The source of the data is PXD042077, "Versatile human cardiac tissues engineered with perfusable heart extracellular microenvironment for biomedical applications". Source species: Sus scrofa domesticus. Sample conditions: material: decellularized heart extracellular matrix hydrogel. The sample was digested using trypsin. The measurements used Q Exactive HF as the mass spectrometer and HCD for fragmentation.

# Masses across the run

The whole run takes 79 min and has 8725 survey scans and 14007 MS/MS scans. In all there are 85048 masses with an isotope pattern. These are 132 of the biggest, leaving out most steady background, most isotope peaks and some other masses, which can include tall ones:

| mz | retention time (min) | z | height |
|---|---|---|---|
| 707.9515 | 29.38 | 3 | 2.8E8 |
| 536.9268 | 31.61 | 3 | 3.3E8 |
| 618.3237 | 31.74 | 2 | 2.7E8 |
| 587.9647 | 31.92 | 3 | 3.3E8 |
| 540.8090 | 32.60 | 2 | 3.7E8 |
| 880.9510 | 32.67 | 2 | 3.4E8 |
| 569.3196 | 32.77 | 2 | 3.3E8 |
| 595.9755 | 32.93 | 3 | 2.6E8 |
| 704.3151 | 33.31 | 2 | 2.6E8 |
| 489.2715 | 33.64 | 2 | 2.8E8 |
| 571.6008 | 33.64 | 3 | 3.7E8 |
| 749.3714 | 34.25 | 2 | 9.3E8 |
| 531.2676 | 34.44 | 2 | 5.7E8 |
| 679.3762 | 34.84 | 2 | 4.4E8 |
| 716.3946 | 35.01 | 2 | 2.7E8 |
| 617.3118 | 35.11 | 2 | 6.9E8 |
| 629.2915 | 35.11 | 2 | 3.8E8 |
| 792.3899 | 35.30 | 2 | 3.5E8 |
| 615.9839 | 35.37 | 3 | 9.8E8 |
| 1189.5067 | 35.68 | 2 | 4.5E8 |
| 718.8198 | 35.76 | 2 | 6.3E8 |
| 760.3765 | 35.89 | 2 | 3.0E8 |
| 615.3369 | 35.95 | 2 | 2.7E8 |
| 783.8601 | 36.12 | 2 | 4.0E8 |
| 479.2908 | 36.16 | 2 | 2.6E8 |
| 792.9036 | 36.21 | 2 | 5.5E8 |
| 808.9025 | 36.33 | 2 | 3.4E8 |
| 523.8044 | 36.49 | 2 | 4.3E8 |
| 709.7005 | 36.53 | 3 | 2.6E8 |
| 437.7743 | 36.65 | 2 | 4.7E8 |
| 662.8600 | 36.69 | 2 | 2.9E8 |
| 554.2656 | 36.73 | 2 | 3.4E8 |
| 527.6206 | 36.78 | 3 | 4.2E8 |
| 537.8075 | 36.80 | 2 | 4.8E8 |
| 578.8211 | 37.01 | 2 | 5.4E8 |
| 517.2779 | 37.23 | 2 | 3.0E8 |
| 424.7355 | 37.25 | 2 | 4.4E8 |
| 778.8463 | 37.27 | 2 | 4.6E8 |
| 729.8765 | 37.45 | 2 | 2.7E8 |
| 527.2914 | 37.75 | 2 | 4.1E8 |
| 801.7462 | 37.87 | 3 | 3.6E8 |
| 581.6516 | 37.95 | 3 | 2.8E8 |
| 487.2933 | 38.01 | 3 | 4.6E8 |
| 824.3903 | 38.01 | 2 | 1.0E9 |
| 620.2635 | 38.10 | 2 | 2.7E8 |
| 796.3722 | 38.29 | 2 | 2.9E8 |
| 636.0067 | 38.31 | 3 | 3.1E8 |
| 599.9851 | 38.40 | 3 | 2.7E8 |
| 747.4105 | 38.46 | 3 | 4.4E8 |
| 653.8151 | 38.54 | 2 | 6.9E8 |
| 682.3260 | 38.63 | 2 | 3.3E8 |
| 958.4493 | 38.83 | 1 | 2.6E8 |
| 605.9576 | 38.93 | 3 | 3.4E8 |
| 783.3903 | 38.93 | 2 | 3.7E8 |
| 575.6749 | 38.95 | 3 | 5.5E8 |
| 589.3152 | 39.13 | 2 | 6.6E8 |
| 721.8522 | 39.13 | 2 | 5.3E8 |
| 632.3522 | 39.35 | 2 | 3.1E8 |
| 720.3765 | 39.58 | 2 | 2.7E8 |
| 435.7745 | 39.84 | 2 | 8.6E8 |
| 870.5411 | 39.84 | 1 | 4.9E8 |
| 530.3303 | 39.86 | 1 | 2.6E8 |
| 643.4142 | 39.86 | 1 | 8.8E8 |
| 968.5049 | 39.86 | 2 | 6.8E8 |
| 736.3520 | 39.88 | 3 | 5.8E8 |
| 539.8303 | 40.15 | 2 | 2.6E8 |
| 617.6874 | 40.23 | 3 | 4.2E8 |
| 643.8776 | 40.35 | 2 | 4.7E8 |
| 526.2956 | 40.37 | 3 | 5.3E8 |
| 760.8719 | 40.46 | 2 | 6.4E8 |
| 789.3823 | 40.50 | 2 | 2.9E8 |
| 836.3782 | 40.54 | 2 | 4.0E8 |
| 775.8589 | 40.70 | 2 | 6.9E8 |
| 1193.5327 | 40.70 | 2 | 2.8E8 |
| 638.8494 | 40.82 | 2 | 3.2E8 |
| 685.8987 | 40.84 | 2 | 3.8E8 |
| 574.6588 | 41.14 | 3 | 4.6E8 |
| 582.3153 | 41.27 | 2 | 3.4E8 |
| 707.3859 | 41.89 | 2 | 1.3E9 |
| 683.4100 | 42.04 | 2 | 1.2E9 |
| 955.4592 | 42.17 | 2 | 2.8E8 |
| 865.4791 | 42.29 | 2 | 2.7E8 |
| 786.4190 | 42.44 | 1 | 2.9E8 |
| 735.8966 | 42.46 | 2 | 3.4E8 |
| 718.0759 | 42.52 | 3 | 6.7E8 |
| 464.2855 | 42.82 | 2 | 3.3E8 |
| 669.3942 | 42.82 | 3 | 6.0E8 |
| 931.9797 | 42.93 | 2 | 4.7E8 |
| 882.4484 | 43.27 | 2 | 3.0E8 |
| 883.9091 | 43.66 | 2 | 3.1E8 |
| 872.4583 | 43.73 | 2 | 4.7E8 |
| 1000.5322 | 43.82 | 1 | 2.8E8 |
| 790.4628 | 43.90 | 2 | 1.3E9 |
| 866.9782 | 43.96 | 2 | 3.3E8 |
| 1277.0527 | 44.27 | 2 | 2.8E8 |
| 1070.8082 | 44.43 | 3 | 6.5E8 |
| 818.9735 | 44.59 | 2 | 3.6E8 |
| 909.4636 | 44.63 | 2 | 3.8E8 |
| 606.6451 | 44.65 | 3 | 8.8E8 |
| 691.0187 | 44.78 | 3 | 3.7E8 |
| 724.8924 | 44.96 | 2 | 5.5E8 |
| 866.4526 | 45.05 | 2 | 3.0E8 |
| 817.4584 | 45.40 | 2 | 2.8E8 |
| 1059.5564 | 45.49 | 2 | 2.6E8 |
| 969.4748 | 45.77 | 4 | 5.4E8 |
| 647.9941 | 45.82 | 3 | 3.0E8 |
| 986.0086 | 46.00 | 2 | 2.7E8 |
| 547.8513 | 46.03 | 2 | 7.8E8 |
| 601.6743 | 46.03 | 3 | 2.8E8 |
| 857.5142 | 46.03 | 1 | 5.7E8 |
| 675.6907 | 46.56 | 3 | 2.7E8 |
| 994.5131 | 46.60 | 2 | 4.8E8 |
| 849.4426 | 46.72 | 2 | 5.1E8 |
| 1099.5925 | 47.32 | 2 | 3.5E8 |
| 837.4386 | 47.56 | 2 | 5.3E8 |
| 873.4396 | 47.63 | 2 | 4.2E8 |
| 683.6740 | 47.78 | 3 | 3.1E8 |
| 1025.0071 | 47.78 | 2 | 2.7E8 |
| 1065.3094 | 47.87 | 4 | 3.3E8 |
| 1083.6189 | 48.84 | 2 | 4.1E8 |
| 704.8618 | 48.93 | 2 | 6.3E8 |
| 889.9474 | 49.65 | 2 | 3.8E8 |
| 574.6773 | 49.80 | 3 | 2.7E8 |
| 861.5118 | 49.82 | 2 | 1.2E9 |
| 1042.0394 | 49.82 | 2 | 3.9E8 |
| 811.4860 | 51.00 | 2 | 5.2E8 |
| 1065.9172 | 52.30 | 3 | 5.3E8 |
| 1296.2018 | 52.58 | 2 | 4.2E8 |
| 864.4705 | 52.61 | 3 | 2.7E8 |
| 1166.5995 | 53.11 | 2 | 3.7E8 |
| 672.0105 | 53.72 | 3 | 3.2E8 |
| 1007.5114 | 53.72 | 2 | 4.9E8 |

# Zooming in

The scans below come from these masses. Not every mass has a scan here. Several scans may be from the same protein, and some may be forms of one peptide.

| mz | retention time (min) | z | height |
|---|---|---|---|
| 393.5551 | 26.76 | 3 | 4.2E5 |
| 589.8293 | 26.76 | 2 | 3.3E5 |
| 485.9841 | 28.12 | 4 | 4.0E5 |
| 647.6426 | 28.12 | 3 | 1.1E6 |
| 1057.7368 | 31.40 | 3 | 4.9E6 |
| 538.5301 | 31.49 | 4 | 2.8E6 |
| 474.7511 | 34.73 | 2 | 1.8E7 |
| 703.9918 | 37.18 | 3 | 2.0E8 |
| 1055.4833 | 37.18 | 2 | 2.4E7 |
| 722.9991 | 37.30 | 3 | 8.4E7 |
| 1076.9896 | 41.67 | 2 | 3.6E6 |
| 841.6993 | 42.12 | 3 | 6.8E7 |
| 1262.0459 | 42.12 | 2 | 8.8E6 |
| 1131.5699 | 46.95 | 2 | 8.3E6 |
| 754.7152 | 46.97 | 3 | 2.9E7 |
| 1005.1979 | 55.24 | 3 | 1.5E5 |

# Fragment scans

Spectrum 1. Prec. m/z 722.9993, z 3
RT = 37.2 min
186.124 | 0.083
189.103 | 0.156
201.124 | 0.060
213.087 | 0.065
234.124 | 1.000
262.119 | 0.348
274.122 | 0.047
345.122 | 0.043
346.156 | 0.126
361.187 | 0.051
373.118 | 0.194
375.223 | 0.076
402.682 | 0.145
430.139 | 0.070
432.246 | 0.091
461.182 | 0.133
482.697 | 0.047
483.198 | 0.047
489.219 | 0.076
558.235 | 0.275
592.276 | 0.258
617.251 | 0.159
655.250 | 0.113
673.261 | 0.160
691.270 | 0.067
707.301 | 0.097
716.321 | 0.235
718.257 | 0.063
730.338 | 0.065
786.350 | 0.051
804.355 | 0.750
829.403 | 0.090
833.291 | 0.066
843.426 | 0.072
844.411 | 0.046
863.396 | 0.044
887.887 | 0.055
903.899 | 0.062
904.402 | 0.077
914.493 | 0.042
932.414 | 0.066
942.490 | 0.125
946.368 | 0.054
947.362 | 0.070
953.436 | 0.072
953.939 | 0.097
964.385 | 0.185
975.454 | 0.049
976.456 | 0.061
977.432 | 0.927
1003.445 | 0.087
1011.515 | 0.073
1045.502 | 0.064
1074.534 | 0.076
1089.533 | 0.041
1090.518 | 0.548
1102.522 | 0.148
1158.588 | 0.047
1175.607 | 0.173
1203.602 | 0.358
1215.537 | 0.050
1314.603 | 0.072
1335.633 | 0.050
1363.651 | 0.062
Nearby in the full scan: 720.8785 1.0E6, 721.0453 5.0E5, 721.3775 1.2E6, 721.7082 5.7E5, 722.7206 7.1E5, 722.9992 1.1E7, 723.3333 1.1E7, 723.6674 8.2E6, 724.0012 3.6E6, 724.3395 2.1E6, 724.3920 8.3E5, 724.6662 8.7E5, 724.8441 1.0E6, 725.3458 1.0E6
Call: [Carbamidomethyl]-GFVTERDDILC[Carbamidomethyl]PDC[Carbamidomethyl]GKDI
Confidence in the match: 65%
From: Four and a half LIM domains 2 (A0A8D0RCU1), if the peptide is right
Labelled peaks: 186.124 -> int GK; 201.124 -> int VT; 213.087 -> int PD; 234.124 -> a2+; 262.119 -> b2+; 274.122 -> int LC[Carbamidomethyl]; 346.156 -> int C[Carbamidomethyl]GK; 361.187 -> b3+; 373.118 -> int C[Carbamidomethyl]PD; 375.223 -> y3+; 402.682 -> y7++; 430.139 -> int PDC[Carbamidomethyl]G; 432.246 -> y4+; 461.182 -> int DC[Carbamidomethyl]GK; 482.697 -> y8++; 483.198 -> y8++ iso1; 489.219 -> b8++; 558.235 -> int PDC[Carbamidomethyl]GK; 592.276 -> y5+; 673.261 -> int PDC[Carbamidomethyl]GKD; 707.301 -> y6+; 786.350 -> y7-H2O+; 804.355 -> y7+; 887.887 -> b15-H2O++; 903.899 -> y15++; 904.402 -> y15++ iso1; 946.368 -> y8-H2O+; 947.362 -> y8-NH3+; 953.436 -> y16++; 953.939 -> y16++ iso1; 964.385 -> y8+; 977.432 -> b8+; 1090.518 -> b9+; 1175.607 -> a10+; 1203.602 -> b10+

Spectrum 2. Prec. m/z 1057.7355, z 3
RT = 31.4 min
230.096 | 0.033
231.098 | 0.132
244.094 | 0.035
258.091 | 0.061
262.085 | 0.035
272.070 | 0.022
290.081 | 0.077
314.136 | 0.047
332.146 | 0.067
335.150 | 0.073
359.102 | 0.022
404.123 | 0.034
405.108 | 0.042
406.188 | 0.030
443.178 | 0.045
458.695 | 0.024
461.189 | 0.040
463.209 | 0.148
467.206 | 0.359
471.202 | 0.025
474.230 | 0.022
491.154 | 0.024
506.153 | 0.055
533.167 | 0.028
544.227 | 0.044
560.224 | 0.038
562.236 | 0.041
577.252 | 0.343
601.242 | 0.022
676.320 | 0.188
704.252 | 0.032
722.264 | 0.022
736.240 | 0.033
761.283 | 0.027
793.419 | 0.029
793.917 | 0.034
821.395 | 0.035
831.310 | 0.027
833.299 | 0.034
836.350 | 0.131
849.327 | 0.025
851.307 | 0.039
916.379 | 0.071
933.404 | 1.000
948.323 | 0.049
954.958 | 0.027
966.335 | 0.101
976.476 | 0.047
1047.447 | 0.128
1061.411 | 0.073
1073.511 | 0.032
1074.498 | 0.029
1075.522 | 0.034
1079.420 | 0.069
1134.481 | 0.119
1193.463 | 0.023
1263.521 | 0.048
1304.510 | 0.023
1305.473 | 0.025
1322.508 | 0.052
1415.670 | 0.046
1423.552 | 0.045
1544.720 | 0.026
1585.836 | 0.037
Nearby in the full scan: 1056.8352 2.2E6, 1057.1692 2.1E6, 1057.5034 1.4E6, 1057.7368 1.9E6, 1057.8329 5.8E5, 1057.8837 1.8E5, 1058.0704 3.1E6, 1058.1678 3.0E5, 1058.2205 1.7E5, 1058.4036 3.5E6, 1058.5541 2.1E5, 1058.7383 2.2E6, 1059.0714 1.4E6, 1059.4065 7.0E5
Call: not identified

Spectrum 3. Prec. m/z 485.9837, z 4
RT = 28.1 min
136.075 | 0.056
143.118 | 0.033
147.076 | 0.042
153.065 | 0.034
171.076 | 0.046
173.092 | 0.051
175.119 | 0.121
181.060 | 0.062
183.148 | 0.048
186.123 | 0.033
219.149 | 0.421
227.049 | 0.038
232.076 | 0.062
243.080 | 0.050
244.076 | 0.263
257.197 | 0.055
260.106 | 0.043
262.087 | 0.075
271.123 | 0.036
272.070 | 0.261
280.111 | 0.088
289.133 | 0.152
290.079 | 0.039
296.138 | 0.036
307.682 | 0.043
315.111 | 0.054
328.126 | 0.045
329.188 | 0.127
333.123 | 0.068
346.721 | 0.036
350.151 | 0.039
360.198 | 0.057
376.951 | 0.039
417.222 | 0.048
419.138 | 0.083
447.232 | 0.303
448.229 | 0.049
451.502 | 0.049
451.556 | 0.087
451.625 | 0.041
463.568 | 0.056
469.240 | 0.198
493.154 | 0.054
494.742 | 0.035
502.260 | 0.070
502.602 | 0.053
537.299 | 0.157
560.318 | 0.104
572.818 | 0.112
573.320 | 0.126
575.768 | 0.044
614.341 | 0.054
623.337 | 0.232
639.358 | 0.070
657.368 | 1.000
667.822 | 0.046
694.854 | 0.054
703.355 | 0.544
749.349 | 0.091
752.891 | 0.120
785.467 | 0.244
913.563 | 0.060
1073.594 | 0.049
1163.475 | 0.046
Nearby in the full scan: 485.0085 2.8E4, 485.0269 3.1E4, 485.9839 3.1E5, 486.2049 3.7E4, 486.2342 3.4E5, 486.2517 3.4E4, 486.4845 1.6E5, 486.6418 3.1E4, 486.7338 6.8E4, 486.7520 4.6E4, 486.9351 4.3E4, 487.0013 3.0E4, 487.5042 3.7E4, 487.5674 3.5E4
Call: EC[Carbamidomethyl]FVC[Carbamidomethyl]TAC[Carbamidomethyl]KKPLSGQR
Confidence in the match: 99%
From: Four and a half LIM domains 2 (A0A8D0RCU1)
Labelled peaks: 173.092 -> int TA; 175.119 -> y1+; 232.076 -> int AC[Carbamidomethyl]; 257.197 -> int KK; 260.106 -> int VC[Carbamidomethyl]; 262.087 -> a2+; 272.070 -> b2-H2O+; 289.133 -> int C[Carbamidomethyl]K; 290.079 -> b2+; 315.111 -> int C[Carbamidomethyl]TA-H2O; 329.188 -> y6++; 333.123 -> int C[Carbamidomethyl]TA; 360.198 -> y3+; 376.951 -> y13++++; 419.138 -> b3-H2O+; 447.232 -> y4+; 469.240 -> y12+++; 493.154 -> int C[Carbamidomethyl]TAC[Carbamidomethyl]; 502.260 -> y13+++; 537.299 -> y9++; 560.318 -> y5+; 572.818 -> y10++; 573.320 -> y10++ iso1; 614.341 -> y11-H2O++; 623.337 -> y11++; 639.358 -> y6-H2O+; 657.368 -> y6+; 694.854 -> y12-NH3++; 703.355 -> y12++; 752.891 -> y13++; 785.467 -> y7+; 913.563 -> y8+; 1073.594 -> y9+

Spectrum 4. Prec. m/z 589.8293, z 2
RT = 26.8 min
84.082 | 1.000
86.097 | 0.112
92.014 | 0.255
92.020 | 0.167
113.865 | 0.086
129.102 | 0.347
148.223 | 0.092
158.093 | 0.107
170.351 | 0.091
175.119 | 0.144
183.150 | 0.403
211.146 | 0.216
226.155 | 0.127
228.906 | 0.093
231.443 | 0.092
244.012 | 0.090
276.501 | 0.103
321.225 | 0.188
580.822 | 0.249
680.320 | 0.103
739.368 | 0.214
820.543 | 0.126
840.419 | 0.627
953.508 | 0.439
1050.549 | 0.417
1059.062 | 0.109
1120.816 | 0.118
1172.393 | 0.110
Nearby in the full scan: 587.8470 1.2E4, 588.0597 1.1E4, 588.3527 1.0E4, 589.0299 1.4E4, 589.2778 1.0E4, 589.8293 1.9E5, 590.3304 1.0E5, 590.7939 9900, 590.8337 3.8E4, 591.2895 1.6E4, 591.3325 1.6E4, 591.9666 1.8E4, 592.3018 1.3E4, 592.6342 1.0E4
Call: KPITSGGVTYR
Confidence in the match: 99%
From: Four and a half LIM domains 2 (A0A8D0RCU1)
Labelled peaks: 84.082 -> K-NH3 immonium; 86.097 -> L/I immonium; 158.093 -> y1-NH3+; 175.119 -> y1+; 183.150 -> int PI-CO; 211.146 -> int PI; 226.155 -> b2+; 321.225 -> b3-H2O+; 580.822 -> prec-H2O++; 739.368 -> y7+; 840.419 -> y8+; 953.508 -> y9+; 1050.549 -> y10+

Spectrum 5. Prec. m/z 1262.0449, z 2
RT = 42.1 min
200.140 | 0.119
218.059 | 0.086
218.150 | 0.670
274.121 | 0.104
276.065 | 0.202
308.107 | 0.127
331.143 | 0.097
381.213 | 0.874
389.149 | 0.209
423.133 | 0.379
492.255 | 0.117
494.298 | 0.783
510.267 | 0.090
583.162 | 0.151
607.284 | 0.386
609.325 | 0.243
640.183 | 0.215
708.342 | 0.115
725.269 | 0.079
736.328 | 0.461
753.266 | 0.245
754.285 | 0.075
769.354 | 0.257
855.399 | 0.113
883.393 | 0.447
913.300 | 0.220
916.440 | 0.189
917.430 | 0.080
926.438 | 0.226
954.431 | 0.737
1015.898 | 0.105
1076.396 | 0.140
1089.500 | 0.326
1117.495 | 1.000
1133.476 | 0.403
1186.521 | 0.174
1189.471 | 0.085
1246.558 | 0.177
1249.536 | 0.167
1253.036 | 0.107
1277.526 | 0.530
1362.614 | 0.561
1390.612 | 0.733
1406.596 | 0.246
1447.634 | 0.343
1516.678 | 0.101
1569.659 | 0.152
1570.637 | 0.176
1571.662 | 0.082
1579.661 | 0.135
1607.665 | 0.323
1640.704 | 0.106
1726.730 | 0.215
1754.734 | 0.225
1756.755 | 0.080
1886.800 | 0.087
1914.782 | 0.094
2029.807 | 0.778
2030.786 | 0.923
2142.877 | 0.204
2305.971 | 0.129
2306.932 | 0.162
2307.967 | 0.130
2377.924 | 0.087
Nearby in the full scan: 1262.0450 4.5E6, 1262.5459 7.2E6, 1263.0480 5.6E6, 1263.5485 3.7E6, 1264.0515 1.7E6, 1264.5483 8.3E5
Call: FTSRDEFAYC[Carbamidomethyl]LGC[Carbamidomethyl]FC[Carbamidomethyl]DLYAK
Confidence in the match: 99%
From: Four and a half LIM domains 2 (A0A8D0RCU1)
Labelled peaks: 200.140 -> y2-H2O+; 218.059 -> int GC[Carbamidomethyl]; 218.150 -> y2+; 274.121 -> int C[Carbamidomethyl]L; 276.065 -> int C[Carbamidomethyl]D; 308.107 -> int C[Carbamidomethyl]F; 331.143 -> int C[Carbamidomethyl]LG; 381.213 -> y3+; 389.149 -> int C[Carbamidomethyl]DL; 423.133 -> int FC[Carbamidomethyl]D; 492.255 -> b4+; 494.298 -> y4+; 583.162 -> int C[Carbamidomethyl]FC[Carbamidomethyl]D; 607.284 -> b5+; 609.325 -> y5+; 736.328 -> b6+; 769.354 -> y6+; 855.399 -> a7+; 883.393 -> b7+; 926.438 -> a8+; 954.431 -> b8+; 1089.500 -> a9+; 1117.495 -> b9+; 1133.476 -> y9+; 1246.558 -> y10+; 1249.536 -> a10+; 1253.036 -> prec-H2O++; 1277.526 -> b10+; 1362.614 -> a11+; 1390.612 -> b11+; 1406.596 -> y11+; 1447.634 -> b12+; 1569.659 -> y12+; 1579.661 -> a13+; 1607.665 -> b13+; 1640.704 -> y13+; 1726.730 -> a14+; 1754.734 -> b14+; 1914.782 -> b15+; 2029.807 -> b16+; 2142.877 -> b17+

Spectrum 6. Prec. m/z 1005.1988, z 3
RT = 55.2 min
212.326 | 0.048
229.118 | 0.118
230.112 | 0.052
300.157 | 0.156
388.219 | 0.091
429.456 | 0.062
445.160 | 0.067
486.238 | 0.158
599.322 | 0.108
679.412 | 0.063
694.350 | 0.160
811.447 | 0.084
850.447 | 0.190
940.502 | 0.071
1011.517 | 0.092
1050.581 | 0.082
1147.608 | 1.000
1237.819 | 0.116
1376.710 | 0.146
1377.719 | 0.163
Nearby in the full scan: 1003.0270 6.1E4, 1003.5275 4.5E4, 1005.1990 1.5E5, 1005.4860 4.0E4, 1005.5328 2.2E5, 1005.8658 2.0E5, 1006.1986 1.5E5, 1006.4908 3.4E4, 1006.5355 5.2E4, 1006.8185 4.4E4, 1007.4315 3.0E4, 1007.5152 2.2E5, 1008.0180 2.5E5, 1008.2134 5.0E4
Call: DLAWLQQADVVVAEVTQPSLGVGYELGR
Confidence in the match: 90%
From: 2'-deoxynucleoside 5'-phosphate N-hydrolase 1 (DNPH1, A0A8D2AIZ3)
Labelled peaks: 229.118 -> b2+; 230.112 -> int TQ; 300.157 -> b3+; 486.238 -> b4+; 599.322 -> b5+; 694.350 -> y6+; 850.447 -> y8+; 1147.608 -> y11+; 1376.710 -> y13+; 1377.719 -> y13+ iso1

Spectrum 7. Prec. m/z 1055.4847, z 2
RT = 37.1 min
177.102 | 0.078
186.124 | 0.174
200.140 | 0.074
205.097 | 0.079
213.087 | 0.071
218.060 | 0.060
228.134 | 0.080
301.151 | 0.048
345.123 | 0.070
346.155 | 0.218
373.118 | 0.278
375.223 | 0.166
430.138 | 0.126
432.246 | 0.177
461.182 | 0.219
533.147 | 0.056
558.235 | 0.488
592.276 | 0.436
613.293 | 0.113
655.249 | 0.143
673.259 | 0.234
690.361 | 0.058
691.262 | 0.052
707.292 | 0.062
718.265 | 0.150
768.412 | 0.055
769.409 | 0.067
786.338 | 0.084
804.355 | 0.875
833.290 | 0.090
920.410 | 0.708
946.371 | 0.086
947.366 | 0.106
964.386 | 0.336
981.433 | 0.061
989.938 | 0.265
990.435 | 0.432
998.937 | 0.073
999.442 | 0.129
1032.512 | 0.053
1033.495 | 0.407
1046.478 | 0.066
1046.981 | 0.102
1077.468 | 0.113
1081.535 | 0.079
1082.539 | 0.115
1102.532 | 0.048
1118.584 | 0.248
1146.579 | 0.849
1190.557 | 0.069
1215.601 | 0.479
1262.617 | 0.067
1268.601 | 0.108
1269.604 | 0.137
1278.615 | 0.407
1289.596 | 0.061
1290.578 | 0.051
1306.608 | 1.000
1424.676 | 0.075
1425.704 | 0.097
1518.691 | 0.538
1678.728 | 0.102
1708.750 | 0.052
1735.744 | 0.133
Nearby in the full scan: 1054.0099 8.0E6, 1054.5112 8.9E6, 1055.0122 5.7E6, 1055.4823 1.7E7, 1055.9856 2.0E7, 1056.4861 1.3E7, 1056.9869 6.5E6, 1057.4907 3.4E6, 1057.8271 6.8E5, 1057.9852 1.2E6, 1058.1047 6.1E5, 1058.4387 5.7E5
Call: GFVTERDDILC[Carbamidomethyl]PDC[Carbamidomethyl]GKDI
Confidence in the match: 99%
From: Four and a half LIM domains 2 (A0A8D0RCU1)
Labelled peaks: 177.102 -> a2+; 186.124 -> int GK; 205.097 -> b2+; 213.087 -> int PD; 218.060 -> int C[Carbamidomethyl]G; 301.151 -> int GKD; 346.155 -> int C[Carbamidomethyl]GK; 373.118 -> int C[Carbamidomethyl]PD; 375.223 -> y3+; 430.138 -> int PDC[Carbamidomethyl]G; 432.246 -> y4+; 461.182 -> int DC[Carbamidomethyl]GK; 533.147 -> int C[Carbamidomethyl]PDC[Carbamidomethyl]; 558.235 -> int PDC[Carbamidomethyl]GK; 592.276 -> y5+; 673.259 -> int PDC[Carbamidomethyl]GKD; 690.361 -> b6+; 804.355 -> y7+; 920.410 -> b8+; 946.371 -> y8-H2O+; 947.366 -> y8-NH3+; 964.386 -> y8+; 989.938 -> b17++; 990.435 -> b17++ iso1; 1033.495 -> b9+; 1046.478 -> prec-H2O++; 1046.981 -> prec-H2O++ iso1; 1077.468 -> y9+; 1118.584 -> a10+; 1146.579 -> b10+; 1190.557 -> y10+; 1278.615 -> a11+; 1289.596 -> b11-NH3+; 1306.608 -> b11+; 1518.691 -> b13+; 1678.728 -> b14+; 1735.744 -> b15+

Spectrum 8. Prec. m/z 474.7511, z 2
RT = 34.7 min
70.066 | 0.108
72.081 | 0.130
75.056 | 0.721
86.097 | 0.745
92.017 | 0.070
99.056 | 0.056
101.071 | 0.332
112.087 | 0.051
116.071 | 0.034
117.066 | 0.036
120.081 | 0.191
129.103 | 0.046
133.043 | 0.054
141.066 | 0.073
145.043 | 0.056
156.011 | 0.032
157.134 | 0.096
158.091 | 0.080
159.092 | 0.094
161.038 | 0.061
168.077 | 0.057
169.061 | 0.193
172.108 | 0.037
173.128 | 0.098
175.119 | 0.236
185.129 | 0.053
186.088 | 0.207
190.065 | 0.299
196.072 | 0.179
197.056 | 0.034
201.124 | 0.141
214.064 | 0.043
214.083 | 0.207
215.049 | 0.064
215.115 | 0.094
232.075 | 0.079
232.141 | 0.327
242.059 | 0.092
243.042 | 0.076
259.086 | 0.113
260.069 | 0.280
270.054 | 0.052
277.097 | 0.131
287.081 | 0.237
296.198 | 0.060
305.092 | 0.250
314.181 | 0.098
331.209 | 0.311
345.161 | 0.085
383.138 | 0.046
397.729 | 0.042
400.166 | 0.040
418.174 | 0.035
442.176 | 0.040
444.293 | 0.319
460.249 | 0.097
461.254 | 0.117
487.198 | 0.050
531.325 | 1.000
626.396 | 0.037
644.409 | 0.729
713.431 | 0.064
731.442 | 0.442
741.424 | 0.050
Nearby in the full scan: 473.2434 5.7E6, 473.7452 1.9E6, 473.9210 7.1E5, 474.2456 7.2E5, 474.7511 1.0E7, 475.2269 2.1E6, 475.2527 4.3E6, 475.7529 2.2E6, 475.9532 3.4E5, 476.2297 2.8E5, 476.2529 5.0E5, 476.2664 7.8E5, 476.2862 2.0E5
Call: [Carbamidomethyl]-C[Carbamidomethyl]SLSLVGR
Confidence in the match: 75%
From: Four and a half LIM domains 2 (A0A8D0RCU1), if the peptide is right
Labelled peaks: 72.081 -> V immonium; 86.097 -> L/I immonium; 112.087 -> R-NH3 immonium; 133.043 -> C(cam) immonium; 158.091 -> y1-NH3+; 173.128 -> int SL-CO; 175.119 -> y1+; 190.065 -> a1+; 201.124 -> int SL; 215.115 -> y2-NH3+; 232.141 -> y2+; 277.097 -> a2+; 287.081 -> b2-H2O+; 305.092 -> b2+; 314.181 -> y3-NH3+; 331.209 -> y3+; 400.166 -> b3-H2O+; 418.174 -> b3+; 444.293 -> y4+; 487.198 -> b4-H2O+; 531.325 -> y5+; 626.396 -> y6-H2O+; 644.409 -> y6+; 713.431 -> y7-H2O+; 731.442 -> y7+

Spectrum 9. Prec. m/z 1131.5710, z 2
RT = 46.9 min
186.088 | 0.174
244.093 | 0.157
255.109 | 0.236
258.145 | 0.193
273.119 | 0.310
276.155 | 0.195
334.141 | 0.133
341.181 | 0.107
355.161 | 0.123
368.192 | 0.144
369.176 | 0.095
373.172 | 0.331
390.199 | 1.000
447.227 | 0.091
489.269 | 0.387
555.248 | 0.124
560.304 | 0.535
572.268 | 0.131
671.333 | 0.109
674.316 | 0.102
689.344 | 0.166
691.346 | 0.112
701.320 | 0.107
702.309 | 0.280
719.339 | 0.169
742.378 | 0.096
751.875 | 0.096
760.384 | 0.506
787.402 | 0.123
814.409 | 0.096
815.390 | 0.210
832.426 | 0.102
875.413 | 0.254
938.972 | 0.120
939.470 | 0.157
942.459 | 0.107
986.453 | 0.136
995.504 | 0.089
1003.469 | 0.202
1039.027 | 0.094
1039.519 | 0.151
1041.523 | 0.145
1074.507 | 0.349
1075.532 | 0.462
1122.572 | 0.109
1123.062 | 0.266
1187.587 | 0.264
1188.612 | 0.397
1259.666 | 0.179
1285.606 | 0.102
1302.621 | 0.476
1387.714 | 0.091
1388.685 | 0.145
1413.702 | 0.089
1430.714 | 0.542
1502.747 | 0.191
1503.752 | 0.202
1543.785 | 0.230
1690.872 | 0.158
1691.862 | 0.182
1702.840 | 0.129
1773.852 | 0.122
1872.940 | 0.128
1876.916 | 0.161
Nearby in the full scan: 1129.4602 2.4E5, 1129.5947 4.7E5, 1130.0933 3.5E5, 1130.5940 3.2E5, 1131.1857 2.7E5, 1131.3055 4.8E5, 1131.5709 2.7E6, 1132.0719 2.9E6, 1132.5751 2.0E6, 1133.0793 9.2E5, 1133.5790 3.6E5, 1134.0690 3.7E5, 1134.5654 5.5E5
Call: ANSLGEFIKDLAQDAEAVNEK
Confidence in the match: 99%
From: a variant or close relative of Laminin subunit alpha-2 (A0A8D1EP26)
Labelled peaks: 186.088 -> b2+; 244.093 -> int QD; 255.109 -> b3-H2O+; 258.145 -> y2-H2O+; 273.119 -> b3+; 276.155 -> y2+; 334.141 -> int GEF; 368.192 -> b4-H2O+; 369.176 -> b4-NH3+; 373.172 -> y3-NH3+; 390.199 -> y3+; 447.227 -> int LGEF; 489.269 -> y4+; 555.248 -> b6-NH3+; 560.304 -> y5+; 572.268 -> b6+; 671.333 -> y6-H2O+; 689.344 -> y6+; 691.346 -> a7+; 701.320 -> b7-H2O+; 702.309 -> b7-NH3+; 719.339 -> b7+; 742.378 -> y7-H2O+; 751.875 -> b14++; 760.384 -> y7+; 787.402 -> b15++; 814.409 -> b8-H2O+; 815.390 -> b8-NH3+; 832.426 -> b8+; 875.413 -> y8+; 938.972 -> y17++; 939.470 -> y17++ iso1; 986.453 -> y9-NH3+; 995.504 -> y18++; 1003.469 -> y9+; 1039.027 -> y19++; 1074.507 -> y10+; 1075.532 -> b10+; 1122.572 -> prec-H2O++; 1123.062 -> prec-NH3++; 1187.587 -> y11+; 1188.612 -> b11+; 1259.666 -> b12+; 1285.606 -> y12-NH3+; 1302.621 -> y12+; 1387.714 -> b13+; 1413.702 -> y13-NH3+; 1430.714 -> y13+; 1502.747 -> b14+; 1503.752 -> b14+ iso1; 1543.785 -> y14+; 1690.872 -> y15+; 1691.862 -> y15+ iso1; 1702.840 -> b16+; 1773.852 -> b17+; 1872.940 -> b18+; 1876.916 -> y17+

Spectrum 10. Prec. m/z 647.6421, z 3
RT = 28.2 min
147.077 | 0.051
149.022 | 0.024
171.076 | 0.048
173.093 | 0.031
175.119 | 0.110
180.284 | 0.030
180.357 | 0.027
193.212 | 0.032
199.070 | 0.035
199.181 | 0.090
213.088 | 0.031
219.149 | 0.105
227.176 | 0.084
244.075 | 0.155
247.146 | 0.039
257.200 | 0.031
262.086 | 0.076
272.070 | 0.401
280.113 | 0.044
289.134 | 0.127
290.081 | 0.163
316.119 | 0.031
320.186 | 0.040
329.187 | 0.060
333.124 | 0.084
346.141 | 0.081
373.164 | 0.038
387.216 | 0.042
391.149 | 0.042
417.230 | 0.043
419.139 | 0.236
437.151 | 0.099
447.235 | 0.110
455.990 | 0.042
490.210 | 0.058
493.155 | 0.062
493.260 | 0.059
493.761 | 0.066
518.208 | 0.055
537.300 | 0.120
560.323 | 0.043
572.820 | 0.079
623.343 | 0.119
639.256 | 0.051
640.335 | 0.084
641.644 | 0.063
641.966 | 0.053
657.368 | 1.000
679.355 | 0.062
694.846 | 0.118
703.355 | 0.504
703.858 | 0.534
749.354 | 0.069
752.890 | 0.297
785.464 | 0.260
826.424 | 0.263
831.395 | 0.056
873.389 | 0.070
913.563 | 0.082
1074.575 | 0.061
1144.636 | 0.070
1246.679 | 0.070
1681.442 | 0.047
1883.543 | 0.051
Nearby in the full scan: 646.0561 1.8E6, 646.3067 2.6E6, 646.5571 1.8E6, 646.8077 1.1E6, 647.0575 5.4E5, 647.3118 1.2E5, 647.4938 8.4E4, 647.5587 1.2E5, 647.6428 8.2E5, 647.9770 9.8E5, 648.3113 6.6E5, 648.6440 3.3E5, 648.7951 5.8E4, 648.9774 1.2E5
Same neutral mass as scan 3, at another charge and at about the same time. The peaks in common include that scan's y6++, y7+, y8+, y9++, y10++, y11++, y12++ and y13++.
Call: EC[Carbamidomethyl]FVC[Carbamidomethyl]TAC[Carbamidomethyl]KKPLSGQR
Confidence in the match: 99%
From: Four and a half LIM domains 2 (A0A8D0RCU1)
Labelled peaks: 173.093 -> int TA; 175.119 -> y1+; 219.149 -> int FV-CO; 247.146 -> int FV; 257.200 -> int KK; 262.086 -> a2+; 272.070 -> b2-H2O+; 289.134 -> int C[Carbamidomethyl]K; 290.081 -> b2+; 320.186 -> y6-H2O++; 329.187 -> y6++; 333.124 -> int C[Carbamidomethyl]TA; 417.230 -> int C[Carbamidomethyl]KK; 419.139 -> b3-H2O+; 437.151 -> b3+; 447.235 -> y4+; 493.155 -> int C[Carbamidomethyl]TAC[Carbamidomethyl]; 518.208 -> b4-H2O+; 537.300 -> y9++; 560.323 -> y5+; 572.820 -> y10++; 623.343 -> y11++; 640.335 -> y6-NH3+; 641.644 -> prec-H2O+++; 641.966 -> prec-NH3+++; 657.368 -> y6+; 694.846 -> y12-NH3++; 703.355 -> y12++; 703.858 -> y12++ iso1; 752.890 -> y13++; 785.464 -> y7+; 826.424 -> y14++; 913.563 -> y8+; 1144.636 -> y10+

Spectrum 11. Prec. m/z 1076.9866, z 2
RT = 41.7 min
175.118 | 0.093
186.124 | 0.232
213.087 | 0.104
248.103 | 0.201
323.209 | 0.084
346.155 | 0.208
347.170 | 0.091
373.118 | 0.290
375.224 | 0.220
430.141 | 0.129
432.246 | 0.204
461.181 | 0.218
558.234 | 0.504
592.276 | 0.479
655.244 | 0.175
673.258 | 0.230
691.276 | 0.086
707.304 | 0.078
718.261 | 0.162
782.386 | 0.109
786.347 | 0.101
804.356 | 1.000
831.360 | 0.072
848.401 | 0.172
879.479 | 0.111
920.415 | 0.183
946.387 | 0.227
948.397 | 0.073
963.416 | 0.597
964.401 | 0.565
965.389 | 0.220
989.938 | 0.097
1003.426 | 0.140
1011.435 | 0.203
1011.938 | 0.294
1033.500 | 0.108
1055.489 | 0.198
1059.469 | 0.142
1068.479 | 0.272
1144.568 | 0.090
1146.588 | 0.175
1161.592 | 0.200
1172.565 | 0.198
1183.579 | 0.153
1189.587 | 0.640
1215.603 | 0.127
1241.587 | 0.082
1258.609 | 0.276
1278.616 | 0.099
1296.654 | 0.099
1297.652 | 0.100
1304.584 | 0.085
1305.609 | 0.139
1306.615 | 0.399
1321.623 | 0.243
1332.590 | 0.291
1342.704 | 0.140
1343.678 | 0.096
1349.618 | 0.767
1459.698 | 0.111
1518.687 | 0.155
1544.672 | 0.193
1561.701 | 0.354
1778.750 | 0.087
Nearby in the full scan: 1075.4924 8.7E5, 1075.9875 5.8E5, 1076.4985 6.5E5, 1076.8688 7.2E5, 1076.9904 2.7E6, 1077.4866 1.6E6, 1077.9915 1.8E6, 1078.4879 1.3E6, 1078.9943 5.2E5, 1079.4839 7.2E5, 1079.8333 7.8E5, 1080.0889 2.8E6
Against scan 7, the neutral mass is about 43.00 Da heavier. The peaks in common include scan 7's y3+, y4+, y5+ and y7+. Shifted by that mass: that scan's b2+ to 248.103, b8+ to 963.416, b10+ to 1189.587, b11+ to 1349.618, b13+ to 1561.701.
Call: [Carbamyl]-GFVTERDDILC[Carbamidomethyl]PDC[Carbamidomethyl]GKDI
Confidence in the match: 70%
From: Four and a half LIM domains 2 (A0A8D0RCU1), if the peptide is right
Labelled peaks: 186.124 -> int GK; 213.087 -> int PD; 248.103 -> b2+; 346.155 -> int C[Carbamidomethyl]GK; 347.170 -> b3+; 373.118 -> int C[Carbamidomethyl]PD; 375.224 -> y3+; 430.141 -> int PDC[Carbamidomethyl]G; 432.246 -> y4+; 461.181 -> int DC[Carbamidomethyl]GK; 558.234 -> int PDC[Carbamidomethyl]GK; 592.276 -> y5+; 673.258 -> int PDC[Carbamidomethyl]GKD; 707.304 -> y6+; 786.347 -> y7-H2O+; 804.356 -> y7+; 831.360 -> b7-NH3+; 946.387 -> b8-NH3+; 963.416 -> b8+; 1011.435 -> b17++; 1011.938 -> b17++ iso1; 1059.469 -> b9-NH3+; 1068.479 -> prec-NH3++; 1161.592 -> a10+; 1172.565 -> b10-NH3+; 1189.587 -> b10+; 1321.623 -> a11+; 1332.590 -> b11-NH3+; 1349.618 -> b11+; 1544.672 -> b13-NH3+; 1561.701 -> b13+; 1778.750 -> b15+

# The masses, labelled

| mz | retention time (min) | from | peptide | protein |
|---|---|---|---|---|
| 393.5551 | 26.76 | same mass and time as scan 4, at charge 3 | KPITSGGVTYR | Four and a half LIM domains 2 (A0A8D0RCU1) |
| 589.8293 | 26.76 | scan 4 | KPITSGGVTYR | Four and a half LIM domains 2 (A0A8D0RCU1) |
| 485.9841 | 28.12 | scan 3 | EC[Carbamidomethyl]FVC[Carbamidomethyl]TAC[Carbamidomethyl]KKPLSGQR | Four and a half LIM domains 2 (A0A8D0RCU1) |
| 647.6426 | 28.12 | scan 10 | EC[Carbamidomethyl]FVC[Carbamidomethyl]TAC[Carbamidomethyl]KKPLSGQR | Four and a half LIM domains 2 (A0A8D0RCU1) |
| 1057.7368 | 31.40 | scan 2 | unassigned | - |
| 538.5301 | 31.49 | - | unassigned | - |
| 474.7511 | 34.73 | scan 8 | [Carbamidomethyl]-C[Carbamidomethyl]SLSLVGR (uncertain) | Four and a half LIM domains 2 (A0A8D0RCU1), if the peptide is right |
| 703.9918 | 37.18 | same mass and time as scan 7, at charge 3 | GFVTERDDILC[Carbamidomethyl]PDC[Carbamidomethyl]GKDI | Four and a half LIM domains 2 (A0A8D0RCU1) |
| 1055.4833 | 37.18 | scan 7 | GFVTERDDILC[Carbamidomethyl]PDC[Carbamidomethyl]GKDI | Four and a half LIM domains 2 (A0A8D0RCU1) |
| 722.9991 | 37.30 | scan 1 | [Carbamidomethyl]-GFVTERDDILC[Carbamidomethyl]PDC[Carbamidomethyl]GKDI (uncertain) | Four and a half LIM domains 2 (A0A8D0RCU1), if the peptide is right |
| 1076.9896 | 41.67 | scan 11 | [Carbamyl]-GFVTERDDILC[Carbamidomethyl]PDC[Carbamidomethyl]GKDI (uncertain) | Four and a half LIM domains 2 (A0A8D0RCU1), if the peptide is right |
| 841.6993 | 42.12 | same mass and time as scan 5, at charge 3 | FTSRDEFAYC[Carbamidomethyl]LGC[Carbamidomethyl]FC[Carbamidomethyl]DLYAK | Four and a half LIM domains 2 (A0A8D0RCU1) |
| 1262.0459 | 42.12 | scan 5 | FTSRDEFAYC[Carbamidomethyl]LGC[Carbamidomethyl]FC[Carbamidomethyl]DLYAK | Four and a half LIM domains 2 (A0A8D0RCU1) |
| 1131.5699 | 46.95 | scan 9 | ANSLGEFIKDLAQDAEAVNEK | a variant or close relative of Laminin subunit alpha-2 (A0A8D1EP26) |
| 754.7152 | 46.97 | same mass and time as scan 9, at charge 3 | ANSLGEFIKDLAQDAEAVNEK | a variant or close relative of Laminin subunit alpha-2 (A0A8D1EP26) |
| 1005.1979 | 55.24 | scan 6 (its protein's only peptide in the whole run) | DLAWLQQADVVVAEVTQPSLGVGYELGR | DNPH1 (rests on one peptide) |

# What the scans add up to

- Scans 3, 4, 5, 7 and 10: 4 peptides of Four and a half LIM domains 2 (A0A8D0RCU1). These scans cover residues 221-231, 238-273 and 316-333 of its 333 residues. Scans 1, 8 and 11 may belong here too.